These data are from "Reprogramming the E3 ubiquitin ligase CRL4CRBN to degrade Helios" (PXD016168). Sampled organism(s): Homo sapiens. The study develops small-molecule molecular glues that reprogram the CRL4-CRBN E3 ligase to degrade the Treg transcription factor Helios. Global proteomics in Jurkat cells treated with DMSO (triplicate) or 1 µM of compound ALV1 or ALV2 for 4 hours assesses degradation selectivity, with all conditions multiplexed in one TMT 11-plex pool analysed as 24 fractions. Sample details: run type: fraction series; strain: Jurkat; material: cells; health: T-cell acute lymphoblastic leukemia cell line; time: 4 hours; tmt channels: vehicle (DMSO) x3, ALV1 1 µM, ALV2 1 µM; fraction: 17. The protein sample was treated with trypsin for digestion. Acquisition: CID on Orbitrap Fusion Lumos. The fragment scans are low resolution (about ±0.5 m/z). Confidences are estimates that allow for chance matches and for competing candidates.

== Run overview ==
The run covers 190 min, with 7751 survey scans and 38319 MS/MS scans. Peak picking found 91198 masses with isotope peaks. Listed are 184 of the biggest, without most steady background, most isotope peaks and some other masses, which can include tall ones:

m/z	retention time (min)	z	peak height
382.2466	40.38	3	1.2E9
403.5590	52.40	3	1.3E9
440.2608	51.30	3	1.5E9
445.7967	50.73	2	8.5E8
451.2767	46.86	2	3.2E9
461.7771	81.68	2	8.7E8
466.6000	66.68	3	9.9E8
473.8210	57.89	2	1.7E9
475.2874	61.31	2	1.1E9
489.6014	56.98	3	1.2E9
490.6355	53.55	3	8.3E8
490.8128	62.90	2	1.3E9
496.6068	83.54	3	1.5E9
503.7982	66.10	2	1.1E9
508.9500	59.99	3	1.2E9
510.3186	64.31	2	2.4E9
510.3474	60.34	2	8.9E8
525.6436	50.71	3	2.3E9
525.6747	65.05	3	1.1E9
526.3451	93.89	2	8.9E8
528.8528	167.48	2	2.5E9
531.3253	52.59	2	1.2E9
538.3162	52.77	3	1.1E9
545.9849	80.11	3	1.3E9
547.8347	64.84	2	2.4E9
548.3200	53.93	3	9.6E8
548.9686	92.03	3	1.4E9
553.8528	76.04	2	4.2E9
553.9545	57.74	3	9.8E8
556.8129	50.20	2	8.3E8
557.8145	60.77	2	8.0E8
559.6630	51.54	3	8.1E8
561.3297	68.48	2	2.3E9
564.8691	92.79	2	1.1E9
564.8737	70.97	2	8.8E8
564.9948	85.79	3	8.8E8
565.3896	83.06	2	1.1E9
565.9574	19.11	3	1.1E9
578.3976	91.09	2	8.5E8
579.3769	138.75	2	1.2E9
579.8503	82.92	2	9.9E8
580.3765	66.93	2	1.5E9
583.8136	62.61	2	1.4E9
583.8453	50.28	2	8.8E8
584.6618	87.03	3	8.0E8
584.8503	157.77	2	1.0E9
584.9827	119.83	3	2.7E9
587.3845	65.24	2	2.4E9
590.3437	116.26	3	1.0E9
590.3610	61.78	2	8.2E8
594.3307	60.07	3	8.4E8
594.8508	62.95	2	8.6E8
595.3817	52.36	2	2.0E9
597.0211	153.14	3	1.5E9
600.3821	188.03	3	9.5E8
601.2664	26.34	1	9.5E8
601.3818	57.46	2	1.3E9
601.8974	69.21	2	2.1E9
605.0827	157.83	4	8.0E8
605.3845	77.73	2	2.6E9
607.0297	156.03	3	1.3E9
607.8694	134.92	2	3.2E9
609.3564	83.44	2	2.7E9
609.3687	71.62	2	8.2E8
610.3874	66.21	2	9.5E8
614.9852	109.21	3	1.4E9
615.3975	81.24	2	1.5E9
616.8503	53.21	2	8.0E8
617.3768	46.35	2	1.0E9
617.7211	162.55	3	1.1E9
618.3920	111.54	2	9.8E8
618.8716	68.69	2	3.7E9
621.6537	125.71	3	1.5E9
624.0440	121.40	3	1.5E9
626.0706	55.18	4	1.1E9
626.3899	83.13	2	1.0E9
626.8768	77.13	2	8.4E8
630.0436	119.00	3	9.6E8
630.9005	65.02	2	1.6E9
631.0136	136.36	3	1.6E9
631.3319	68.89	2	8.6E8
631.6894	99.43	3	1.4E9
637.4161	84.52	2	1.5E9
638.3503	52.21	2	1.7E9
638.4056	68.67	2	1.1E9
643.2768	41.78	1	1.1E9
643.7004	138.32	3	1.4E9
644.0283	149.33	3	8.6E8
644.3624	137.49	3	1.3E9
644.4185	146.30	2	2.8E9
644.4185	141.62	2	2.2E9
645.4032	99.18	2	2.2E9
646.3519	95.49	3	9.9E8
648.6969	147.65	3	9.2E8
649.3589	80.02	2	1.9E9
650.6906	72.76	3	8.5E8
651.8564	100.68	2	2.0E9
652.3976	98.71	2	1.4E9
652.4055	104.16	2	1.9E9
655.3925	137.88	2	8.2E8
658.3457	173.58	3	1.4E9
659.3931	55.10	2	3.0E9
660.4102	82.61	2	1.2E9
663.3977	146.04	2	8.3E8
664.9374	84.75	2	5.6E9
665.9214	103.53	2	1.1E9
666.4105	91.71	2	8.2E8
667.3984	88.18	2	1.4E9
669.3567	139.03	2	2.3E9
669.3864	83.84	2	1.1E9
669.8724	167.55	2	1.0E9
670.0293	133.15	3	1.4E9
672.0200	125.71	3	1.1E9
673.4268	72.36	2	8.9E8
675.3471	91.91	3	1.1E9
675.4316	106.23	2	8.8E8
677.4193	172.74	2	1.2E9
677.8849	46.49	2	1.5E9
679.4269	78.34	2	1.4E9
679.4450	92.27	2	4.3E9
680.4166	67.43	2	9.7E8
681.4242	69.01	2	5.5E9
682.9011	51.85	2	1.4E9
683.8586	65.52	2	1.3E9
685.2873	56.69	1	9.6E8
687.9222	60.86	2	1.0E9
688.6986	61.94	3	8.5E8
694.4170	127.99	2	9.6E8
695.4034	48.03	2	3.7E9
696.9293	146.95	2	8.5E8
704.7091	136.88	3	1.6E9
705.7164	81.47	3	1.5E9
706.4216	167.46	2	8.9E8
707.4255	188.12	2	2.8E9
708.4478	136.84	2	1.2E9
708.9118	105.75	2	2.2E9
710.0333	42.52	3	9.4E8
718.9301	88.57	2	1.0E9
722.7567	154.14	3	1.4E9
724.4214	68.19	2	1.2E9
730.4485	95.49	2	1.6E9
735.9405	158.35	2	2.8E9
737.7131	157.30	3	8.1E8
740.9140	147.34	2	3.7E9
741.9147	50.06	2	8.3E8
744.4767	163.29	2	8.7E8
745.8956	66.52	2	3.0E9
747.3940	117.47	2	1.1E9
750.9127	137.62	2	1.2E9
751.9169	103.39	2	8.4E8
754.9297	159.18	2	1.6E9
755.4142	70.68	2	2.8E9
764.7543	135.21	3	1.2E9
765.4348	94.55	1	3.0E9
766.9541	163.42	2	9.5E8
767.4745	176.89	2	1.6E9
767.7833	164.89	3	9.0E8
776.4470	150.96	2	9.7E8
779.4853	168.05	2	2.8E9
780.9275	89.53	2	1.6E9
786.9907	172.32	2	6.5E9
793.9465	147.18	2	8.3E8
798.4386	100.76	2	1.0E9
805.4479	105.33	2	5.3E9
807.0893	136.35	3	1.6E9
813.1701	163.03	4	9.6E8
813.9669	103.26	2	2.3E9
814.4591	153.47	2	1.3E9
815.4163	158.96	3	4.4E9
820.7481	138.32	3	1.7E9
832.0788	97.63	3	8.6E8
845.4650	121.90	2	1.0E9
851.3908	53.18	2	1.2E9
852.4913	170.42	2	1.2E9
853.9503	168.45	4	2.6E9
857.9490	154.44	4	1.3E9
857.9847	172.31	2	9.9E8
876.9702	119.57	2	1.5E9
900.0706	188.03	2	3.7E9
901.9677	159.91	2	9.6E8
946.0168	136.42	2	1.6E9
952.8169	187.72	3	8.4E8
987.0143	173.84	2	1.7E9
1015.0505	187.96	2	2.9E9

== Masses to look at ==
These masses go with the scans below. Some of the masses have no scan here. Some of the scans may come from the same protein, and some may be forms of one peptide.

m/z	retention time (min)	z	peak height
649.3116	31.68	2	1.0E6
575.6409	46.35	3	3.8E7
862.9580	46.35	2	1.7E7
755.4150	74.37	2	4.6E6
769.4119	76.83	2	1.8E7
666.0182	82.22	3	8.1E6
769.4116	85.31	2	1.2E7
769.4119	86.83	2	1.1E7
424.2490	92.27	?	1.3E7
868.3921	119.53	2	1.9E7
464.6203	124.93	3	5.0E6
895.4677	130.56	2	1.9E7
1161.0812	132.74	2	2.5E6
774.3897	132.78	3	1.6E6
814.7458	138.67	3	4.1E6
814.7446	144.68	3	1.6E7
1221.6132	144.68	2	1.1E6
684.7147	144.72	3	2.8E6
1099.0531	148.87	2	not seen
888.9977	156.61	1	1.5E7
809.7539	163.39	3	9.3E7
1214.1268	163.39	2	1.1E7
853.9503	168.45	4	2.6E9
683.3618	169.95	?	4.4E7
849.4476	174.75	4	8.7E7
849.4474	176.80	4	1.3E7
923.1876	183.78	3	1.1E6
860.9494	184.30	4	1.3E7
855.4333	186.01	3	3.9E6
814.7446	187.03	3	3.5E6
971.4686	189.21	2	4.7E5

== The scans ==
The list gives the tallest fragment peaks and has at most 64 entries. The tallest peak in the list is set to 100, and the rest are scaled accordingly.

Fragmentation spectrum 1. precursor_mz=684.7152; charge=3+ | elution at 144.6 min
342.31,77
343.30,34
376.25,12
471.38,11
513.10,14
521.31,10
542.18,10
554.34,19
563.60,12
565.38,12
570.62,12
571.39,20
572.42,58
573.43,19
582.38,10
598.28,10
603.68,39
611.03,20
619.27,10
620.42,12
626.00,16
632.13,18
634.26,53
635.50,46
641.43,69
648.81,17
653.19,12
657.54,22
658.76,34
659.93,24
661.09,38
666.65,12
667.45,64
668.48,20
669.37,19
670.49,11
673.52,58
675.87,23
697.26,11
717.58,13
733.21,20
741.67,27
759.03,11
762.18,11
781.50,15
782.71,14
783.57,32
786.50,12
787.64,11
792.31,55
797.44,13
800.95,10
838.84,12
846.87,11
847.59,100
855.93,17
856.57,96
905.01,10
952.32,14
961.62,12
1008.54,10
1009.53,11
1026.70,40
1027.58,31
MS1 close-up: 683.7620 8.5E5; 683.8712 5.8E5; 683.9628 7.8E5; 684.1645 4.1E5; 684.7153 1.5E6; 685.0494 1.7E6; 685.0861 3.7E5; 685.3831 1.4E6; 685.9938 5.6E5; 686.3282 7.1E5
Top hit: (+229.16)-IQTLPNQNQSQTQPLL
Conf.: 80%
Other possibilities: another sequence or form, probability 20%
Annotated peaks: y3 342.31; b4-H2O 667.45; b3 572.42; b12++ 792.31; b9++ 634.26; b11++ 741.67; b4-H2O isotope 668.48; y5 571.39; y5-NH3 or b3-H2O 554.34; b3 isotope 573.43; b13++ 855.93; y7 786.50; b2 471.38

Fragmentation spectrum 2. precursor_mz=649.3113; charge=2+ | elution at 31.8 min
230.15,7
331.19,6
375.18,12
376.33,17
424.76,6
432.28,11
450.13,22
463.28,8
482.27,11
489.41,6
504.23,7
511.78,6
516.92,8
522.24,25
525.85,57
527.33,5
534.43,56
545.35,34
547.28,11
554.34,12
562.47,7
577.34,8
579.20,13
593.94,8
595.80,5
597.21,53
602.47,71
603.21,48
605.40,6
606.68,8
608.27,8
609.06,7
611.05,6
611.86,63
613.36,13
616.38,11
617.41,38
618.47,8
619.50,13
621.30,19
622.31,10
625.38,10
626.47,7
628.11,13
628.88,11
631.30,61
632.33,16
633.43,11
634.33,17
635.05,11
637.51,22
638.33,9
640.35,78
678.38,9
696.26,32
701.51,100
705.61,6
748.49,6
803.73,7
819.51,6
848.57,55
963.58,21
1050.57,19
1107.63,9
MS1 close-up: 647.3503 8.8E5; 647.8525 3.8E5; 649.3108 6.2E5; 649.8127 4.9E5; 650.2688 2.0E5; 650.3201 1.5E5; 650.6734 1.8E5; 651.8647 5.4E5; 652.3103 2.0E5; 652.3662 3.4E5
Top hit: (+229.16)-TTGIVM(+15.99)DSGDG
Conf.: 99%
Other possibilities: -
Annotated peaks: b5 701.51; precursor-H2O++ 640.35; b4 602.47; b6 848.57; y6 597.21; y7 696.26; y5 450.13; b7 963.58; b8 1050.57; y6-H2O 579.20; b2 432.28; b9 1107.63; y7-H2O 678.38; y3-H2O 230.15; b1 331.19; b3 489.41

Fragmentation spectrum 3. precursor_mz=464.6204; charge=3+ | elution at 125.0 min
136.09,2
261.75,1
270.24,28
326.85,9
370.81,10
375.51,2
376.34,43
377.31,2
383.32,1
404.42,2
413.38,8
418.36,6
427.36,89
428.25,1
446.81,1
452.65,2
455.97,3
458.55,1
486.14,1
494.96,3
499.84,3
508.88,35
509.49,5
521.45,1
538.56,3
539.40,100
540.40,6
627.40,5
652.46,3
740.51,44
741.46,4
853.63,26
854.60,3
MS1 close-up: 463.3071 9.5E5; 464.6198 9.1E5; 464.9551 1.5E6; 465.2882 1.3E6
Top hit: RELLDLLYK(+229.16)
Conf.: 99%
Other possibilities: -
Annotated peaks: y2 539.40; b7++ 427.36; b6 740.51; y1 376.34; b8++ 508.88; y2++ 270.24; b7 853.63; b6++ 370.81; y3++ 326.85; y2 isotope 540.40; b7-H2O++ 418.36; b5 627.40; b6 isotope 741.46; y3 652.46; b7 isotope 854.60; b8-H2O++ 499.84; Imm-Y 136.09; y1 isotope 377.31

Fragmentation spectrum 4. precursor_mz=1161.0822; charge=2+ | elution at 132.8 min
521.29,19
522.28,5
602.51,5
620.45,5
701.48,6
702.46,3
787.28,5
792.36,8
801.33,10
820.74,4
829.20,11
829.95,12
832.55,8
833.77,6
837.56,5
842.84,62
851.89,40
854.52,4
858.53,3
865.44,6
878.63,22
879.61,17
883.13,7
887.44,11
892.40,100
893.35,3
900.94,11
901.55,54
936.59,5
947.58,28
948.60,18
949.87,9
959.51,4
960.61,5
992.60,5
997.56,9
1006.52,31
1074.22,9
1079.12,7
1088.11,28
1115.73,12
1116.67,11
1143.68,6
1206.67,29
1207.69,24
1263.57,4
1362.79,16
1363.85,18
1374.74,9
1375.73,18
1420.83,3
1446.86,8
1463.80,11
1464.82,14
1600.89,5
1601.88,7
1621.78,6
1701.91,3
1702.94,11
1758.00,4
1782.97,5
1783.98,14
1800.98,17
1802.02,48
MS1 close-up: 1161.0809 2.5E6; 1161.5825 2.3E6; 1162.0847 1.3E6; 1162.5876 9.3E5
Top hit: (+229.16)-TTGIVMDSGDGVTHTVPIYE
Conf.: 99%
Other possibilities: -
Annotated peaks: b15++ or y16-H2O++ 851.89; a8 or b18++ 1006.52; b10 1206.67; b7 947.58; b10 isotope 1207.69; y4 521.29; b7 isotope 948.60; b16 1800.98; b12 1362.79; y10 1115.73; b16++ 900.94; b13 1463.80; y13 1374.74; b6 832.55; b5 701.48; b4 602.51; y18-H2O++ 936.59; y4 isotope 522.28; b16-H2O 1782.97; b14 1600.89; y5 620.45; y8 959.51; b11 1263.57; b5 isotope 702.46; y7 858.53; b15 1701.91

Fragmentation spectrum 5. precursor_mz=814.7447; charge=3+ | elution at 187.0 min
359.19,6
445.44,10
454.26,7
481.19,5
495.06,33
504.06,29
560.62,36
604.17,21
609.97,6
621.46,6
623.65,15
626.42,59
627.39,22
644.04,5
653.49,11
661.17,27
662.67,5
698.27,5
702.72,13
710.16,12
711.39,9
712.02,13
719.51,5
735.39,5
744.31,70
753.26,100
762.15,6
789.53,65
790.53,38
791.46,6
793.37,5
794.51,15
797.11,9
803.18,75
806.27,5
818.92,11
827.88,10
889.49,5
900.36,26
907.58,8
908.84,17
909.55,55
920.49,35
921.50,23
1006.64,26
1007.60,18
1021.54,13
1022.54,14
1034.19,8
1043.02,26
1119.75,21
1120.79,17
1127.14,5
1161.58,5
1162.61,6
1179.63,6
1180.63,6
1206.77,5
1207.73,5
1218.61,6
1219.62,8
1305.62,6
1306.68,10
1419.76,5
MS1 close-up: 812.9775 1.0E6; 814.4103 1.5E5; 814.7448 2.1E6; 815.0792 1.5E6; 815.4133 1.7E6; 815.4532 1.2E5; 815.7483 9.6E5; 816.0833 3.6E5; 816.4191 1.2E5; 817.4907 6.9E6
Top hit: (+229.16)-DLYANTVLSGGTT(-18.01)M(+15.99)YPGIADR
Conf.: 15%
Other possibilities: (+229.16)-DLYANTVLSGGTTM(+15.99)YPGIAD(-18.01)R, probability 10%; (+229.16)-DLYANTVLSGGT(-18.01)TM(+15.99)YPGIADR, probability 5%; another sequence or form, probability 70%
The peaks do not settle the modification site.
Annotated peaks (first sequence): b13++ 753.26; b7++ 504.06; b11++ 661.17; b7 1006.64; b8 1119.75; b7 isotope 1007.60; b8 isotope 1120.79; y9 1021.54; y13-H2O++ 653.49; y16++ 818.92; b6 907.58; y12-NH3 1219.62; y11-NH3 1162.61; y11 1179.63; y12-H2O 1218.61; y13-H2O 1305.62; y12-H2O++ 609.97; b3 621.46; b6-H2O 889.49; b9 1206.77; y11-H2O 1161.58; b5 806.27; y14-NH3 1419.76

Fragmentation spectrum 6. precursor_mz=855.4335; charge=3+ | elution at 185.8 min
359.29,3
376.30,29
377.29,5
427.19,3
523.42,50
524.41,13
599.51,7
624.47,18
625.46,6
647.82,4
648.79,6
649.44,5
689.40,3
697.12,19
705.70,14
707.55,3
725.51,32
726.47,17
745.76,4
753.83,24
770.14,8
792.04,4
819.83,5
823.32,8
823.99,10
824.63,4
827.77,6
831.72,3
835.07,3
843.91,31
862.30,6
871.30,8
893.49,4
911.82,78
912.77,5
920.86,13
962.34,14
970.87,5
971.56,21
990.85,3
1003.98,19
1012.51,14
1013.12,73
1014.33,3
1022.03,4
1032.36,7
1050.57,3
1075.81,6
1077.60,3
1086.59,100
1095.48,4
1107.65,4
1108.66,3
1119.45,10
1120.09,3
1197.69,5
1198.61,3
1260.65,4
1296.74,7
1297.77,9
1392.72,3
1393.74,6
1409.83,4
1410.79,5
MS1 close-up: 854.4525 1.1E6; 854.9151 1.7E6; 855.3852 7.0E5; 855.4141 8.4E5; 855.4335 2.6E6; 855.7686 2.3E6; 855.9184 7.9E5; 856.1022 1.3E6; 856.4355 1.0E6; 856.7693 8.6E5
Top hit: (+229.16)-EPDDYSNFVIEDSVTTFK(+229.16)
Conf.: 99%
Other possibilities: -
Annotated peaks: b14-H2O++ or y6 911.82; y2 523.42; y4 725.51; y1 376.30; y3 624.47; y4 isotope 726.47; b10++ 705.70; b16-H2O++ 1012.51; b14++ 920.86; y2 isotope 524.41; b13++ 871.30; b11++ 770.14; b9 1296.74; y3 isotope 625.46; b8 1197.69; y1 isotope 377.29; y5 824.63; b10 1409.83; b7 1050.57; y4-H2O 707.55; b8 isotope 1198.61; b10-NH3 1392.72

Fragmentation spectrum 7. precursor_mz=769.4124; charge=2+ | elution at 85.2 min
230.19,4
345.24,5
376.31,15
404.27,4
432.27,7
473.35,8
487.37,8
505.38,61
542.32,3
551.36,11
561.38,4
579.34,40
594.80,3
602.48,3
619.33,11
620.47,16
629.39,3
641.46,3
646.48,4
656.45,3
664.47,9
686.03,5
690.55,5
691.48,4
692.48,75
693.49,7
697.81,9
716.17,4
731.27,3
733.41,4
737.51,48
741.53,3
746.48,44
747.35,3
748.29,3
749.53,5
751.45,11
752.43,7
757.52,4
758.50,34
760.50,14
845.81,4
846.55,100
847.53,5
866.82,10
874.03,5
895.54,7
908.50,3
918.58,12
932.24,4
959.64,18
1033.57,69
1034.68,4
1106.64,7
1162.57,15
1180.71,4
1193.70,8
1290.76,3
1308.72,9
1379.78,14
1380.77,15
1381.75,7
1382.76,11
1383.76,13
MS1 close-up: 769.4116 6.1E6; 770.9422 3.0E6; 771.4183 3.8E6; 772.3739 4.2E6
Top hit: (+229.16)-S(+27.99)SFLPEDEK(+229.16)
Conf.: 90%
Other possibilities: -
Annotated peaks: y5 846.55; b4 692.48; b7 1033.57; y2 505.38; b3 579.34; y6 959.64; y3 620.47; y1 376.31; b8 1162.57; precursor-H2O++ 760.50; b6 918.58; a3 551.36; a4 664.47; y2-H2O 487.37; y8 1193.70; b4 isotope 693.49; b2 432.27; y7 1106.64; y5 isotope 847.53; y4 749.53; b1 345.24; b3-H2O 561.38; a2 404.27; b7 isotope 1034.68; y3-H2O 602.48

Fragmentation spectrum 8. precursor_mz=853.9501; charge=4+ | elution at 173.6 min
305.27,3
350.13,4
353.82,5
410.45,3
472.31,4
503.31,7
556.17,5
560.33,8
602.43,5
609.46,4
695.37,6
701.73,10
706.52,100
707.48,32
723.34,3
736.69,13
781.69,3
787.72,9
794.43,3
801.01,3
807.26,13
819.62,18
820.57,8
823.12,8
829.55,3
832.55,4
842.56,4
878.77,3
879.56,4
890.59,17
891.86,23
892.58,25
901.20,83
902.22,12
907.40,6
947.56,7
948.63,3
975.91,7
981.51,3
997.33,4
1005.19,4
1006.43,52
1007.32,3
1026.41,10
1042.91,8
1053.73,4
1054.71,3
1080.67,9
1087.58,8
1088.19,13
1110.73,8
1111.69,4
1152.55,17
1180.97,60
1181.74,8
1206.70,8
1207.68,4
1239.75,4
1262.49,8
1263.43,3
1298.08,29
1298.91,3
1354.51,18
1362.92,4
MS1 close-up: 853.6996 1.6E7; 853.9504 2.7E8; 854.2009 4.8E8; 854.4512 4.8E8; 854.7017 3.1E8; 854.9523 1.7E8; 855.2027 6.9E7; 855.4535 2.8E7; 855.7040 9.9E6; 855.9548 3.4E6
Compared with scan 4, the neutral mass is about 1091.62 Da heavier. Shared peaks include scan 4's b4, b6, b7, b10 and b16++.
Top hit: (+229.16)-TTGIVMDSGDGVTHTVPIYEGYALPHAILR
Conf.: 99%
Other possibilities: -
Annotated peaks: y6 706.52; b16++ 901.20; b21++ 1180.97; b18++ 1006.43; y6 isotope 707.48; b23++ 1298.08; y7 819.62; b24++ 1354.51; b20++ or y21-H2O++ 1152.55; y8 890.59; y20+++ 736.69; y14++ 807.26; y18++ 1026.41; b29+++ 1080.67; y10 1110.73; b22++ 1262.49; b10 1206.70; y7 isotope 820.57; b19++ 1087.58; b7 947.56; b4 602.43; y6++ 353.82; b10 isotope 1207.68; b6 832.55; b15-H2O++ 842.56; y10 isotope 1111.69; y11 1239.75; y9 1053.73; y5 609.46; y4 472.31; b14++ 801.01; y5++ 305.27; b7 isotope 948.63; y7++ 410.45; y9 isotope 1054.71

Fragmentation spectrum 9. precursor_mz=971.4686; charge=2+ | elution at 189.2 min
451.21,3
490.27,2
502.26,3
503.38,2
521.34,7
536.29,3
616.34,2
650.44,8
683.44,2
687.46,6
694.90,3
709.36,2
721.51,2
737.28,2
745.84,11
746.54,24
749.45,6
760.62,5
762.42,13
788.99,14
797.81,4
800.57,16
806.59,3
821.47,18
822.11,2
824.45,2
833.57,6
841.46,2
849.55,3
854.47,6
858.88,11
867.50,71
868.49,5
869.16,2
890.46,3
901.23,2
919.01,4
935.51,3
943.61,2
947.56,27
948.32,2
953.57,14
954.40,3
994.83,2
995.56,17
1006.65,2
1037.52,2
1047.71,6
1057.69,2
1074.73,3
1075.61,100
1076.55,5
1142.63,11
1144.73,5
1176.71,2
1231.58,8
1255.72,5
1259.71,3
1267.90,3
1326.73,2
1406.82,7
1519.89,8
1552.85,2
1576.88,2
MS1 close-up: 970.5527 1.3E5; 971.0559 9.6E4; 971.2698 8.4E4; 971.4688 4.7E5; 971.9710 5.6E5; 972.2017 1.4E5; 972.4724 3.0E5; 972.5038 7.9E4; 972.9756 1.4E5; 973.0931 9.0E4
Top hit: (+229.16)-C(+57.02)PEALFQPSFLGMES
Conf.: 99%
Other possibilities: -
Annotated peaks: b7 1075.61; y8 867.50; b6 947.56; y9 995.56; b5 800.57; y10 1142.63; b11 1519.89; b10 1406.82; a7 1047.71; b4 687.46; y11 1255.72; b7 isotope 1076.55; a8 1144.73; y8 isotope 868.49; b9 1259.71; y5 536.29; y8-H2O 849.55; b7-H2O 1057.69; b12 1576.88; b3 616.34; y6 683.44; y12 1326.73; y14 1552.85

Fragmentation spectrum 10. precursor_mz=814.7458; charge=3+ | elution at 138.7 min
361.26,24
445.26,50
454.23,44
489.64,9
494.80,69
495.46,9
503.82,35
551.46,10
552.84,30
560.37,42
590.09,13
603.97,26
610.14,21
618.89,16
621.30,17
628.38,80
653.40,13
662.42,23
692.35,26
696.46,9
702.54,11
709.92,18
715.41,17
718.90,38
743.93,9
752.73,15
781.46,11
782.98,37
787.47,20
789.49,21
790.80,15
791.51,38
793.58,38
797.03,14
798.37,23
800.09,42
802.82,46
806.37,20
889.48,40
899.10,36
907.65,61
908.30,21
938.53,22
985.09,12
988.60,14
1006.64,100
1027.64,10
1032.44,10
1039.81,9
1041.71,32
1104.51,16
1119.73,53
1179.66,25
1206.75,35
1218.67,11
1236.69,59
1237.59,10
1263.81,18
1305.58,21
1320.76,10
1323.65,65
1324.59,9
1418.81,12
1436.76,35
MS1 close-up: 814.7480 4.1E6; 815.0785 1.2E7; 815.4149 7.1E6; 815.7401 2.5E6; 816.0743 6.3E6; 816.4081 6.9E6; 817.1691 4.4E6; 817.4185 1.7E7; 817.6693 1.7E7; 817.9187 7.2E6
Top hit: (+229.16)-DLYANTVLSGGT(-18.01)TM(+15.99)YPGIADR
Conf.: 60%
Other possibilities: (+229.16)-DLYANTVLSGGTT(-18.01)M(+15.99)YPGIADR, probability 25%
The peaks do not settle the modification site.
Annotated peaks (first sequence): b7 1006.64; y6 628.38; y13 1323.65; b6 907.65; y12 1236.69; b8 1119.73; y14++ 718.90; y7 791.51; b15-H2O++ 899.10; b9 1206.75; y14 1436.76; b18++ 1041.71; b4 692.35; y11 1179.66; y3 361.26; y13++ 662.42; y8 938.53; b5-NH3 789.49; b15++ 908.30; b5 806.37; y14-H2O++ 709.92; b10 1263.81; b3 621.30; y12++ 618.89; b7-H2O 988.60; y13-H2O++ 653.40; b17++ 985.09; b12++ 702.54; y12-H2O 1218.67; b11 1320.76; y12 isotope 1237.59; y13 isotope 1324.59

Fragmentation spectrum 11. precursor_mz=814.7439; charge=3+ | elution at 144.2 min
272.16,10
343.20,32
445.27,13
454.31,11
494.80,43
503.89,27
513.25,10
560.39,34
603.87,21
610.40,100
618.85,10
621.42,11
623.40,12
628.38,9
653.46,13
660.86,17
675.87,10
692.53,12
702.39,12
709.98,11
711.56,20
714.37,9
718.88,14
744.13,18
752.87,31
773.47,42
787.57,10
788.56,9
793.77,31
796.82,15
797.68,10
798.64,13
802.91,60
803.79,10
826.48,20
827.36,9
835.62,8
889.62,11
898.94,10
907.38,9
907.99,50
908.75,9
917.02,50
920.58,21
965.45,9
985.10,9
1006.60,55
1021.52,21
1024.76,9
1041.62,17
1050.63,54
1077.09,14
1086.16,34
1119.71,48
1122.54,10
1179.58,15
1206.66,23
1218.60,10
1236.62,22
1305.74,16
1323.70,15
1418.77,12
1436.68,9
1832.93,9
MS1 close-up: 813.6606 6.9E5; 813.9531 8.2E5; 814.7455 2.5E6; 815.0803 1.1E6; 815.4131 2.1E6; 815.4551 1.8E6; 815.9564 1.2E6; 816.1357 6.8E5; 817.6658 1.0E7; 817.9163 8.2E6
Top hit: (+229.16)-DLYANTVLSGGTTM(+15.99)YPGIAD(-18.01)R
Conf.: 85%
Other possibilities: another sequence or form, probability 15%
Annotated peaks: y6 610.40; b7 1006.60; b18++ 1050.63; b15-H2O++ 907.99; b15++ 917.02; b8 1119.71; y7 773.47; b19++ 1086.16; b8++ 560.39; y3 343.20; b13-H2O++ 752.87; b7++ 503.89; b9 1206.66; y12 1236.62; y9 1021.52; y8 920.58; b9++ 603.87; b14-H2O++ 826.48; b12++ 711.56; b18-H2O++ 1041.62; b11++ 660.86; y11 1179.58; y13 1323.70; y14++ 718.88; b19-H2O++ 1077.09; y13-H2O++ 653.46; b10-H2O++ 623.40; y14-H2O 1418.77; b4 692.53; b12-H2O++ 702.39; b3 621.42; b6++ 454.31; y14-H2O++ 709.98; y10 1122.54; y5 513.25; y2 272.16; y12-H2O 1218.60; y12++ 618.85; b6 907.38; y14 1436.68; b15 1832.93; b17-H2O++ 985.10; b16++ 965.45; b14++ 835.62

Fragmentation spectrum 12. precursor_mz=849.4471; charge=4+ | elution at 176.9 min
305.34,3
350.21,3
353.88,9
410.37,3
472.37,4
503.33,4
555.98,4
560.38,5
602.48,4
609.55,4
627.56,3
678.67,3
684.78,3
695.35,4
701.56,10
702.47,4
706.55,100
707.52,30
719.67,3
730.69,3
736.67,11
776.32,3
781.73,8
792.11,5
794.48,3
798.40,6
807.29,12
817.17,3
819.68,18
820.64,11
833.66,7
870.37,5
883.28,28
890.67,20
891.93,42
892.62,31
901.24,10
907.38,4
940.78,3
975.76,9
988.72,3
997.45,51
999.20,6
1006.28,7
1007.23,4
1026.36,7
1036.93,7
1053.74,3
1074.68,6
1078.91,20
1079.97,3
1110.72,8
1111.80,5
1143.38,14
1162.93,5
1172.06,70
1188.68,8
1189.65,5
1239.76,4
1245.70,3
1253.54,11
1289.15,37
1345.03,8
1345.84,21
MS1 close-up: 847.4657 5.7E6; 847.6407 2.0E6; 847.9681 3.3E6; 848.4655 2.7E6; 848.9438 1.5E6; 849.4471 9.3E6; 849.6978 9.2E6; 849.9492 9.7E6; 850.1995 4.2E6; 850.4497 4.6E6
Top hit: (+229.16)-TTGIVMD(-18.01)SGDGVTHTVPIYEGYALPHAILR
Conf.: 30%
Other possibilities: (+229.16)-TTGIVMDSGD(-18.01)GVTHTVPIYEGYALPHAILR, probability 30%; (+229.16)-TTGIVMDS(-18.01)GDGVTHTVPIYEGYALPHAILR, probability 15%; another sequence or form, probability 25%
The peaks do not settle the modification site.
Annotated peaks (first sequence): y6 706.55; b21++ 1172.06; b18++ 997.45; b16++ 891.93; y6 isotope 707.52; b16-H2O++ 883.28; y8 890.67; b19++ 1078.91; y7 819.68; b20++ 1143.38; y14++ 807.29; b22++ 1253.54; y20+++ 736.67; y7 isotope 820.64; b5 701.56; y17++ 975.76; y6++ 353.88; b10 1188.68; b24++ 1345.03; y10 1110.72; y18++ 1026.36; b10 isotope 1189.65; y10 isotope 1111.80; b14++ 792.11; y11 1239.76; b4 602.48; y5 609.55; b5 isotope 702.47; y10++ 555.98; y9 1053.74; b11 1245.70; y5++ 305.34; y7++ 410.37; b17++ 940.78

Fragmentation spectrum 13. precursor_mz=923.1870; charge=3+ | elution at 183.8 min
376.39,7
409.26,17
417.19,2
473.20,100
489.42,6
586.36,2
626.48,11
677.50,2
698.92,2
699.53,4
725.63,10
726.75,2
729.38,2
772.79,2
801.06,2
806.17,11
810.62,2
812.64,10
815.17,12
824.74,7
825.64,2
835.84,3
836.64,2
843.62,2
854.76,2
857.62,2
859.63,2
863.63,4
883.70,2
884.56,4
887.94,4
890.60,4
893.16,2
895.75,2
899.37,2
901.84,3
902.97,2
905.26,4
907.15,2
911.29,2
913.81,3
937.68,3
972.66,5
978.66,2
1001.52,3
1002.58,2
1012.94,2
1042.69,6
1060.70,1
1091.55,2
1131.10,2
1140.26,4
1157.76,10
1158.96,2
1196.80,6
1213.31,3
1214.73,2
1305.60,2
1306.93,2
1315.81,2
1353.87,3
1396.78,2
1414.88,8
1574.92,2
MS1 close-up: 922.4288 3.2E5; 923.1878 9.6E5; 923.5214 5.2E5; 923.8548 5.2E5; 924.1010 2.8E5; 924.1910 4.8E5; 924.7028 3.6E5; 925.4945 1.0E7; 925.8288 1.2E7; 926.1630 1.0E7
Top hit: (+229.16)-LNELITEN(+0.98)GTVC(+57.02)QQLVVHIK(+229.16)
Conf.: 99%
Other possibilities: -
Annotated peaks: y12++ 806.17; y3 626.48; b5 812.64; b8 1157.76; y4 725.63; b11 1414.88; y1 376.39; y5 824.74; y2 489.42; b7 1042.69; b15++ 972.66; b18++ 1140.26; y13++ 863.63; b4 699.53; y6 937.68; y9 1353.87; y19++ 1213.31; y9++ 677.50; y15++ 978.66; y13-H2O++ 854.76; y5 isotope 825.64; b10 1315.81; b9 1214.73; b12 1574.92; y4 isotope 726.75

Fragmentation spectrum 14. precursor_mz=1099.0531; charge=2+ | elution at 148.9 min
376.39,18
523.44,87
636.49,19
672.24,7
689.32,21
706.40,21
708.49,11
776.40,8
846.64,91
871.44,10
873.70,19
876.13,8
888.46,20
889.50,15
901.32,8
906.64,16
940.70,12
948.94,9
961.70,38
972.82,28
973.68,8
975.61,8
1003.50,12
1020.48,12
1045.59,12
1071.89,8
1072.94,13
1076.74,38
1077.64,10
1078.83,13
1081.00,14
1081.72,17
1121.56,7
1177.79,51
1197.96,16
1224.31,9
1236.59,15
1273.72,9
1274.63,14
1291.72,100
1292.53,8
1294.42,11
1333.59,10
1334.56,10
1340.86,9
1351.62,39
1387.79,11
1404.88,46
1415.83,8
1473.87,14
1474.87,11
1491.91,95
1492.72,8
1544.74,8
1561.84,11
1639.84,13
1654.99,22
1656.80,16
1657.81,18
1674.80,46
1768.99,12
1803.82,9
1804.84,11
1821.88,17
Top hit: NDQANYSLNTDDPLIFK(+229.16)
Conf.: 99%
Other possibilities: -
Annotated peaks: y9 1291.72; y11 1491.91; y5 846.64; y2 523.44; y8 1177.79; y10 1404.88; b15 1674.80; b12 1351.62; y6 961.70; y7 1076.74; y12 1654.99; b6 706.40; b6-NH3 689.32; b8-H2O 888.46; y3 636.49; y1 376.39; b15-NH3 1657.81; b16 1821.88; b15-H2O 1656.80; b11 1236.59; y11-H2O 1473.87; y13 1768.99; b9 1020.48; b9-NH3 1003.50; b14 1561.84; y10-NH3 1387.79; b12-H2O 1333.59; y7 isotope 1077.64; y9-H2O 1273.72; b16-H2O 1803.82; y11 isotope 1492.72; b14-NH3 1544.74; b7-NH3 776.40; y9 isotope 1292.53; y13-H2O++ 876.13; y15-H2O++ 975.61; b10 1121.56

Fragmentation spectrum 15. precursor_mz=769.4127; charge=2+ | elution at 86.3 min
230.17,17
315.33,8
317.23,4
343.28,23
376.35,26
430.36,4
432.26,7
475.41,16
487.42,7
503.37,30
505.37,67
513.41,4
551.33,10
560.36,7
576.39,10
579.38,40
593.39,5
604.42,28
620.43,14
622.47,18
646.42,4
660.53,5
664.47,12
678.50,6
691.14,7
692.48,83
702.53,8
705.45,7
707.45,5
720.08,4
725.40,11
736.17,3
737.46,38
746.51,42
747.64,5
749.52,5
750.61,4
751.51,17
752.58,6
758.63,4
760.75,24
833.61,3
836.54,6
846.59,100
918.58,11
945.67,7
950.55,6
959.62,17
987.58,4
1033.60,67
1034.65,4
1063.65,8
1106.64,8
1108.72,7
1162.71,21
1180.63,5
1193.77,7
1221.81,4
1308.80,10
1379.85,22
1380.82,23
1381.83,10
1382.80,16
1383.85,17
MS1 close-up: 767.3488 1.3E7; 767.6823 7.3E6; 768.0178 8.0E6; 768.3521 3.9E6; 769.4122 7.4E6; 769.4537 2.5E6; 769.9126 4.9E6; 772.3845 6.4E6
The same precursor as scan 7. A modification may sit on another residue here, which would move the fragments between the two sites. Recurring here: that scan's b8, y1, y2, y3, y4, y5, y6 and y7.
Top hit: (+229.16)-SS(+27.99)FLPEDEK(+229.16)
Conf.: 85%
Other possibilities: (+229.16)-S(+27.99)SFLPEDEK(+229.16), probability 5%
The peaks do not settle the modification site.
Annotated peaks (first sequence): y5 846.59; b4 692.48; y2 505.37; b7 1033.60; b3 579.38; y1 376.35; precursor-H2O++ 760.75; b8 1162.71; y6 959.62; y3 620.43; a4 664.47; b6 918.58; a3 551.33; y7 1106.64; b2 432.26; y2-H2O 487.42; y4 749.52; y8 1221.81; b1 317.23; b7 isotope 1034.65

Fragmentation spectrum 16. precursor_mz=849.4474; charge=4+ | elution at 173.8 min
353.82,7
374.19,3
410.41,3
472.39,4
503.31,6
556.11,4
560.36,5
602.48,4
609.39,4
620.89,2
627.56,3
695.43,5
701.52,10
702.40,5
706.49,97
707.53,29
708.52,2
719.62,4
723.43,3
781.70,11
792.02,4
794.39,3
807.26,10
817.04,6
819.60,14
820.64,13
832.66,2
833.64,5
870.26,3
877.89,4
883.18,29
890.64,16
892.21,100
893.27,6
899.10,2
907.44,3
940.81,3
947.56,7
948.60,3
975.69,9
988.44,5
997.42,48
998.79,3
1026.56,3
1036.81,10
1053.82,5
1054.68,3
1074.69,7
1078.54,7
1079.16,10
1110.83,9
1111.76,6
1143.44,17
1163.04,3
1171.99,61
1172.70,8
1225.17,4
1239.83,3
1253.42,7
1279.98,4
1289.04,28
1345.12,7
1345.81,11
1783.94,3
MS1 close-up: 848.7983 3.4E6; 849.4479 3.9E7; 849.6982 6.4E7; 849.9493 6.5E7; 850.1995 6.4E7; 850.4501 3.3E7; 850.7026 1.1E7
Top hit: (+229.16)-TTGIVMDSGDGVT(-18.01)HTVPIYEGYALPHAILR
Conf.: 40%
Other possibilities: (+229.16)-TTGIVMDSGD(-18.01)GVTHTVPIYEGYALPHAILR, probability 25%; (+229.16)-TTGIVMDS(-18.01)GDGVTHTVPIYEGYALPHAILR, probability 15%; another sequence or form, probability 20%
The peaks do not settle the modification site.
Annotated peaks (first sequence): b16++ 892.21; y6 706.49; b21++ 1171.99; b18++ 997.42; b16-H2O++ 883.18; y6 isotope 707.53; b23++ 1289.04; b20++ 1143.44; y8 890.64; y7 819.60; y14++ 807.26; b28+++ or y9-NH3 1036.81; b5 701.52; y10 1110.83; y17++ 975.69; b19++ 1078.54; b7 947.56; b22++ 1253.42; y6++ 353.82; y10 isotope 1111.76; b5 isotope 702.40; b15-H2O++ 833.64; y9 1053.82; y5 609.39; b14++ 792.02; b4 602.48; y4 472.39; y7++ 410.41; y11 1239.83; b7 isotope 948.60; b17++ 940.81; y9 isotope 1054.68; b6 832.66

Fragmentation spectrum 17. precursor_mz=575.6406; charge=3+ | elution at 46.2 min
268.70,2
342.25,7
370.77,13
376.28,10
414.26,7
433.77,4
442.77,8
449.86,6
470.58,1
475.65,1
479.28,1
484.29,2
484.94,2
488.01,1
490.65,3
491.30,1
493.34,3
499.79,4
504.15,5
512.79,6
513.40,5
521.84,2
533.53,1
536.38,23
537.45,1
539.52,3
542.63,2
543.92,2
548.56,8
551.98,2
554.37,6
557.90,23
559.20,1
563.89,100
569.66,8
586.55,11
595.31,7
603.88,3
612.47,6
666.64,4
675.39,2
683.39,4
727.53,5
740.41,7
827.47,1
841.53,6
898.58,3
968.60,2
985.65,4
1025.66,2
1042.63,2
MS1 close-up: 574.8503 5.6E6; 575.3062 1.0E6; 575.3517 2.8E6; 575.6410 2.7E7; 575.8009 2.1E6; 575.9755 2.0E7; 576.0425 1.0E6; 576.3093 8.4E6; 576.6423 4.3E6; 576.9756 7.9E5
Top hit: (+229.16)-ALVVDNGSGM(+15.99)C(+57.02)K(+229.16)
Conf.: 99%
Other possibilities: -
Annotated peaks: y2 536.38; y4++ 370.77; b10-H2O++ 586.55; y1 376.28; y8-H2O++ 548.56; y6++ 442.77; y3++ 342.25; b10++ 595.31; y4 740.41; b9-H2O++ 512.79; b4 612.47; b6 841.53; b7++ 449.86; b3 513.40; b5 727.53; b8 985.65; y6-H2O++ 433.77; y7++ 499.79; y3 683.39; b8++ 493.34; b7 898.58; b8-NH3 968.60; b9 1042.63; b11++ 675.39; y5 827.47; y2 isotope 537.45

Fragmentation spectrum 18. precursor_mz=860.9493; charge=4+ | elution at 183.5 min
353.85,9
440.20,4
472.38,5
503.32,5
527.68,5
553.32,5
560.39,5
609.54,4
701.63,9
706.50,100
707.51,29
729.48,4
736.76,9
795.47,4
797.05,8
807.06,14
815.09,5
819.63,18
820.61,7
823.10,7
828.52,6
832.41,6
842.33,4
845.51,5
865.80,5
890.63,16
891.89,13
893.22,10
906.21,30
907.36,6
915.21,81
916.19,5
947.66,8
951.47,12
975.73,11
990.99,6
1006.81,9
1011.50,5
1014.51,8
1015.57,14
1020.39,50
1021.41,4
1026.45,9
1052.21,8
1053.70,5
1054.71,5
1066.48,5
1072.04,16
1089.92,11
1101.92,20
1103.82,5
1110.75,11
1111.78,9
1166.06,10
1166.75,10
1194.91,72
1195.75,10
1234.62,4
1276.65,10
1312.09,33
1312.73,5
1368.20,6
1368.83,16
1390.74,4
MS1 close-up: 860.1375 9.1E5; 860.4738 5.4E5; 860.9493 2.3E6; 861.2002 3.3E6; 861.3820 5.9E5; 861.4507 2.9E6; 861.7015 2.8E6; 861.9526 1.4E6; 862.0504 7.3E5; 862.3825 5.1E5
Against scan 8, this peptide measures about 28.00 Da heavier. Recurring here: scan 8's y6++, y7, y8, y9, y10, y14++, y18++ and y20+++. Shifted by that mass, divided by the ion's charge: that scan's b10 to 1234.62, b14++ to 815.09, b16++ to 915.21, b18++ to 1020.39, b19++ to 1101.92.
Top hit: (+229.16)-TTGIVMDS(+27.99)GDGVTHTVPIYEGYALPHAILR
Conf.: 80%
Other possibilities: another sequence or form, probability 20%
Annotated peaks: y6 706.50; b16++ 915.21; b21++ 1194.91; b18++ 1020.39; b23++ 1312.09; b16-H2O++ 906.21; y6 isotope 707.51; b19++ 1101.92; y7 819.63; y8 890.63; y14++ 807.06; b29+++ 1089.92; y17++ 975.73; y10 1110.75; b20++ 1166.06; y6++ 353.85; y18++ 1026.45; b5 701.63; y10 isotope 1111.78; y20+++ 736.76; b28+++ 1052.21; b27+++ 1014.51; b7 947.66; y7 isotope 820.61; b24++ 1368.20; y9 1053.70; y4 472.38; b14++ 815.09; b15++ 865.80; b10 1234.62; b12 1390.74; y5 609.54

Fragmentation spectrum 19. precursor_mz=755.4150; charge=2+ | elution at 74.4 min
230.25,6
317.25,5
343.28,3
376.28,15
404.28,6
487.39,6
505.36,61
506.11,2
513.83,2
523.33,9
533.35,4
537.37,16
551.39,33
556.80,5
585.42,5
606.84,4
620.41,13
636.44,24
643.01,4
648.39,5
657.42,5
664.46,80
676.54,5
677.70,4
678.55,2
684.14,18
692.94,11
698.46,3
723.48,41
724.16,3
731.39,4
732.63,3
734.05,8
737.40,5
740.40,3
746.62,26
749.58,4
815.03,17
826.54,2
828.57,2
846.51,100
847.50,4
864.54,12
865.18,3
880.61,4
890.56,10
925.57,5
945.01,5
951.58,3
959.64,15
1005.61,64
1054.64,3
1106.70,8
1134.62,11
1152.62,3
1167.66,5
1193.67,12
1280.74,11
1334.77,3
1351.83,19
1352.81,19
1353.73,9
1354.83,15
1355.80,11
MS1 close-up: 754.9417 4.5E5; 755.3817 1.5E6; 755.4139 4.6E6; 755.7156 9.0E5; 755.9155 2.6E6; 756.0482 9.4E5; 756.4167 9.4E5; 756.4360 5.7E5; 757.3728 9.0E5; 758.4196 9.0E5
Against scan 7, this peptide measures about 27.99 Da lighter. Recurring here: scan 7's y2, y3, y4, y5, y6, y7 and y8. Moved by the same mass: scan 7's b1 to 317.25, b2 to 404.28, b3 to 551.39, b4 to 664.46, b6 to 890.56.
Top hit: (+229.16)-SSFLPEDEK(+229.16)
Conf.: 99%
Other possibilities: -
Annotated peaks: y5 846.51; b4 664.46; b7 1005.61; y2 505.36; b3 551.39; precursor-H2O++ 746.62; a4 636.44; a2 or y1 376.28; y6 959.64; y3 620.41; y8 1193.67; b8 1134.62; b6 890.56; a3 523.33; y7 1106.70; y2-H2O 487.39; b2 404.28; b1 317.25; y4 749.58; b3-H2O 533.35; y4-H2O 731.39; y5 isotope 847.50; y5-H2O 828.57

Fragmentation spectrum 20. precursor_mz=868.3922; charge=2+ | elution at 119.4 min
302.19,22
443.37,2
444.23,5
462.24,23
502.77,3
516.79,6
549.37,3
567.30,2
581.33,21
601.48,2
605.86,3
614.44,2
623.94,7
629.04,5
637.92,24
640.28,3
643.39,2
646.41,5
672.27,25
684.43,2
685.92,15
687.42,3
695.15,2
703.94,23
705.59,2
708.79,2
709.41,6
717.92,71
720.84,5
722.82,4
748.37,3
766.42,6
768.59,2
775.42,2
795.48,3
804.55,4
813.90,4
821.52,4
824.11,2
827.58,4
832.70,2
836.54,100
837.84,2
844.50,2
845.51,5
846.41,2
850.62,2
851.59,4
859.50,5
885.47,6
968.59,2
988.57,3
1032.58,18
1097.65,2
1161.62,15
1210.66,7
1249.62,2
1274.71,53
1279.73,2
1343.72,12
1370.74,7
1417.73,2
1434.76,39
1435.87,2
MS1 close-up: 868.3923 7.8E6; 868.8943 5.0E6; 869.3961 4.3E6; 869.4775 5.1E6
Top hit: (+229.16)-QENM(+15.99)HFEIC(+57.02)PW
Conf.: 99%
Other possibilities: -
Annotated peaks: b9++ 717.92; b8 1274.71; b9 1434.76; b8++ 637.92; y3 462.24; y2 302.19; b7++ 581.33; b6 1032.58; b7 1161.62; b6++ 516.79; b5 885.47; b10++ 766.42; precursor-H2O++ 859.50; y3-H2O 444.23; y6 851.59; b4 748.37; y7 988.57; b9-NH3 1417.73; b9 isotope 1435.87

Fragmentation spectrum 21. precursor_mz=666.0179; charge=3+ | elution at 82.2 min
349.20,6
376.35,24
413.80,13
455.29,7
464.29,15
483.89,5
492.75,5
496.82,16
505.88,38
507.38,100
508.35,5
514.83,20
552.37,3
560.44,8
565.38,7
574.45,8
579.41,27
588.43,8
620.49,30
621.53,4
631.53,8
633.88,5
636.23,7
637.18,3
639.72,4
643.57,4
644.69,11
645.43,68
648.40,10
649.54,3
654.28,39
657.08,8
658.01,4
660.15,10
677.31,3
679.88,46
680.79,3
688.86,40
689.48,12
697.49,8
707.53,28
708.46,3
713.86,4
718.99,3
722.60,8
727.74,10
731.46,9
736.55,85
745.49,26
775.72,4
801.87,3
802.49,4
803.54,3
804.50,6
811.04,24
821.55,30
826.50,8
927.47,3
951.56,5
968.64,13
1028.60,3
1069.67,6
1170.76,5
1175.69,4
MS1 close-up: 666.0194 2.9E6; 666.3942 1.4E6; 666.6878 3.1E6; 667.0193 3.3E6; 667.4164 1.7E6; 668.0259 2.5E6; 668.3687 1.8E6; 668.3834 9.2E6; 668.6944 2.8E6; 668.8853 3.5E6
Top hit: (+229.16)-C(+57.02)GIHETTFNSIMK(+229.16)
Conf.: 99%
Other possibilities: -
Annotated peaks: y2 507.38; b11-H2O++ 736.55; b9++ 645.43; b10-H2O++ 679.88; b10++ 688.86; b7-H2O++ 505.88; y3 620.49; y5 821.55; y4 707.53; b8-H2O++ 579.41; b11++ 745.49; b12++ 811.04; y1 376.35; b7++ 514.83; b6++ 464.29; y6 968.64; b5++ 413.80; precursor-H2O+++ 660.15; b8++ 588.43; b3 560.44; b4 697.49; b5 826.50; y7 1069.67; y2 isotope 508.35; y6-NH3 951.56; y8 1170.76; y11++ 775.72; y3 isotope 621.53; b8 1175.69; y4 isotope 708.46; b7 1028.60; y10++ 718.99; b6 927.47

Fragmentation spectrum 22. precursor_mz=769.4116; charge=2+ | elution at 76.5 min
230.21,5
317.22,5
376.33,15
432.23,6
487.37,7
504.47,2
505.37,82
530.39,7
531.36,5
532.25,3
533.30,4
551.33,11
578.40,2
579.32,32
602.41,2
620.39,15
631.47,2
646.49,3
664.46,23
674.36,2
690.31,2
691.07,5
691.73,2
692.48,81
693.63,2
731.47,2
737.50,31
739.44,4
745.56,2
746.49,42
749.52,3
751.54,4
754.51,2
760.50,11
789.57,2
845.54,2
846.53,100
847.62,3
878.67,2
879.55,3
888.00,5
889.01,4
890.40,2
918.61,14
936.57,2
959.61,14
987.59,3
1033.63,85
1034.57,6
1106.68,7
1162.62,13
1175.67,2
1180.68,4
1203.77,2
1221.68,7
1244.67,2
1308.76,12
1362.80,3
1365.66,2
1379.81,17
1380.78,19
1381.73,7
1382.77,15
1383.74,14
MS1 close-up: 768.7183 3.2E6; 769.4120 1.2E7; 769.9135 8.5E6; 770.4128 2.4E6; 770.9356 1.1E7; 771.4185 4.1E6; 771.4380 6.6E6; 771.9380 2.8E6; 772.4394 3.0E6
Same precursor as scan 7, but 9 min earlier. A modification may sit on another residue here, which would move the fragments between the two sites. The peaks in common include scan 7's b8, y1, y2, y3, y4, y5, y6 and y7.
Top hit: (+229.16)-SS(+27.99)FLPEDEK(+229.16)
Conf.: 90%
Other possibilities: -
Annotated peaks: y5 846.53; b7 1033.63; y2 505.37; b4 692.48; b3 579.32; a4 664.46; y3 620.39; y1 376.33; b6 918.61; y6 959.61; b8 1162.62; precursor-H2O++ 760.50; a3 551.33; y2-H2O 487.37; y7 1106.68; y8 1221.68; b7 isotope 1034.57; b2 432.23; b1 317.22; y5 isotope 847.62; y4 749.52; y4-H2O 731.47; y8-H2O 1203.77; b4 isotope 693.63; b5 789.57

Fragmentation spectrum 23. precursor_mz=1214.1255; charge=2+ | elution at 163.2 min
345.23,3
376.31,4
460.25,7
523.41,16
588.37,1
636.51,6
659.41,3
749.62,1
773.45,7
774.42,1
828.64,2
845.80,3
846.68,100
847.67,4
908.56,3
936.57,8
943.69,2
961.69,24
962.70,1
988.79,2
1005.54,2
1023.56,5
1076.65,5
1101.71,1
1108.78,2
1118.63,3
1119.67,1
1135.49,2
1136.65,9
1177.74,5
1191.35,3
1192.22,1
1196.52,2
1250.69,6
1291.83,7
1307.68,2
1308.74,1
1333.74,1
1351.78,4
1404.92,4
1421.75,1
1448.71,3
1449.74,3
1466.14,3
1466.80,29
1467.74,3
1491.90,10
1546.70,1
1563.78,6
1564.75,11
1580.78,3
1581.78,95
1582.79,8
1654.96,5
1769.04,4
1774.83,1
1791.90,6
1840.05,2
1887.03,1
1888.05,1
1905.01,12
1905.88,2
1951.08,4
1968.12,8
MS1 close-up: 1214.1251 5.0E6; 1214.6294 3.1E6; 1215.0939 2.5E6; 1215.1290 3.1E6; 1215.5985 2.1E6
Against scan 14, the neutral mass is about 230.14 Da heavier. Shared peaks include that scan's y6, y7, y8, y9, y10, y11, y12 and y13. Shifted by that mass: scan 14's b6 to 936.57, b9 to 1250.69, b10 to 1351.78, b11 to 1466.80, b12 to 1581.78.
Top hit: (+229.16)-N(+0.98)DQANYSLNTDDPLIFK(+229.16)
Conf.: 98%
Other possibilities: -
Annotated peaks: y5 846.68; b12 1581.78; b11 1466.80; y6 961.69; y2 523.41; b15 1905.01; b12-NH3 1564.75; y11 1491.90; b8 1136.65; b6 936.57; b12 isotope 1582.79; y15 1968.12; b2 460.25; y9 1291.83; b5 773.45; b12-H2O 1563.78; y3 636.51; b9 1250.69; b14 1791.90; y7 1076.65; b7 1023.56; y8 1177.74; y12 1654.96; y10 1404.92; y15-NH3 1951.08; y1 376.31; y13 1769.04; y5 isotope 847.67; b10 1351.78; b1 345.23; a6 908.56; b11-NH3 1449.74; b11 isotope 1467.74; b4 659.41; b8-H2O 1118.63; b11-H2O 1448.71; y14 1840.05; b7-H2O 1005.54; y6-H2O 943.69; b15 isotope 1905.88; y5-H2O 828.64; b3 588.37; y4 749.62; b10-H2O 1333.74; y6 isotope 962.70; b5 isotope 774.42; b15-H2O 1887.03

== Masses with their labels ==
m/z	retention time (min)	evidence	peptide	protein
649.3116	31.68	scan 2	(+229.16)-TTGIVM(+15.99)DSGDG	ACTB (or a close relative)
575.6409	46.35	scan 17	(+229.16)-ALVVDNGSGM(+15.99)C(+57.02)K(+229.16)	ACTB (or a close relative)
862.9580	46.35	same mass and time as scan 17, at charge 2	(+229.16)-ALVVDNGSGM(+15.99)C(+57.02)K(+229.16)	ACTB (or a close relative)
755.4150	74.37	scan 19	(+229.16)-SSFLPEDEK(+229.16)	ADA
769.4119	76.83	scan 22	(+229.16)-SS(+27.99)FLPEDEK(+229.16)	ADA
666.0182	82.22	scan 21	(+229.16)-C(+57.02)GIHETTFNSIMK(+229.16)	ACTB (or a close relative)
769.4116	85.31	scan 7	(+229.16)-S(+27.99)SFLPEDEK(+229.16)	ADA
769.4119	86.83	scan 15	(+229.16)-SS(+27.99)FLPEDEK(+229.16) (site uncertain)	ADA
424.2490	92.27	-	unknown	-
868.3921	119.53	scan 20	(+229.16)-QENM(+15.99)HFEIC(+57.02)PW	ADA
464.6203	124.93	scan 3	RELLDLLYK(+229.16)	ADA
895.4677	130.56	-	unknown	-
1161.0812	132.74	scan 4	(+229.16)-TTGIVMDSGDGVTHTVPIYE	ACTB (or a close relative)
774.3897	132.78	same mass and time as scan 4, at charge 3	(+229.16)-TTGIVMDSGDGVTHTVPIYE	ACTB (or a close relative)
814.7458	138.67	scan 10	(+229.16)-DLYANTVLSGGT(-18.01)TM(+15.99)YPGIADR (site uncertain)	ACTB (or a close relative)
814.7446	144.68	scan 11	(+229.16)-DLYANTVLSGGTTM(+15.99)YPGIAD(-18.01)R	ACTB (or a close relative)
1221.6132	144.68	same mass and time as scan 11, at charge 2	(+229.16)-DLYANTVLSGGTTM(+15.99)YPGIAD(-18.01)R	ACTB (or a close relative)
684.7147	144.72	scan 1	(+229.16)-IQTLPNQNQSQTQPLL (uncertain)	CCAR1, if the peptide is right
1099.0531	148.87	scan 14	NDQANYSLNTDDPLIFK(+229.16)	ADA
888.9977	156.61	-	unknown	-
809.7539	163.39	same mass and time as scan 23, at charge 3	(+229.16)-N(+0.98)DQANYSLNTDDPLIFK(+229.16)	ADA
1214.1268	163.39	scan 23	(+229.16)-N(+0.98)DQANYSLNTDDPLIFK(+229.16)	ADA
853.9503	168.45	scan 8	(+229.16)-TTGIVMDSGDGVTHTVPIYEGYALPHAILR	ACTB (or a close relative)
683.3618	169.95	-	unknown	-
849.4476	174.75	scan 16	(+229.16)-TTGIVMDSGDGVT(-18.01)HTVPIYEGYALPHAILR (site uncertain)	ACTB (or a close relative)
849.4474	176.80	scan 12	(+229.16)-TTGIVMD(-18.01)SGDGVTHTVPIYEGYALPHAILR (only a guess)	ACTB (or a close relative), if the peptide is right
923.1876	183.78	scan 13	(+229.16)-LNELITEN(+0.98)GTVC(+57.02)QQLVVHIK(+229.16)	RASA2
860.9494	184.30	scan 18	(+229.16)-TTGIVMDS(+27.99)GDGVTHTVPIYEGYALPHAILR (uncertain)	ACTB (or a close relative), if the peptide is right
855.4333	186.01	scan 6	(+229.16)-EPDDYSNFVIEDSVTTFK(+229.16)	RASA2
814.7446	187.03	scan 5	(+229.16)-DLYANTVLSGGTT(-18.01)M(+15.99)YPGIADR (only a guess)	ACTB (or a close relative), if the peptide is right
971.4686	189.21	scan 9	(+229.16)-C(+57.02)PEALFQPSFLGMES	ACTB (or a close relative)

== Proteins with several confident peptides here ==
- Scans 2, 4, 8, 9, 10, 11, 16, 17 and 21: 7 peptides of Actin, cytoplasmic 1 (ACTB, P60709). These scans cover residues 7-18, 148-177, 257-284 and 292-312 of its 375 residues. Each could also come from a close relative. Scans 5, 12 and 18 may belong here too.
- Scans 3, 7, 14, 15, 19, 20, 22 and 23: 4 peptides of Adenosine deaminase (ADA, P00813). These scans cover residues 254-264, 285-301 and 332-349 of its 363 residues.
- Scans 6 and 13: 2 peptides of Ras GTPase-activating protein 2 (RASA2, Q15283). These scans cover residues 159-178 and 792-809 of its 850 residues.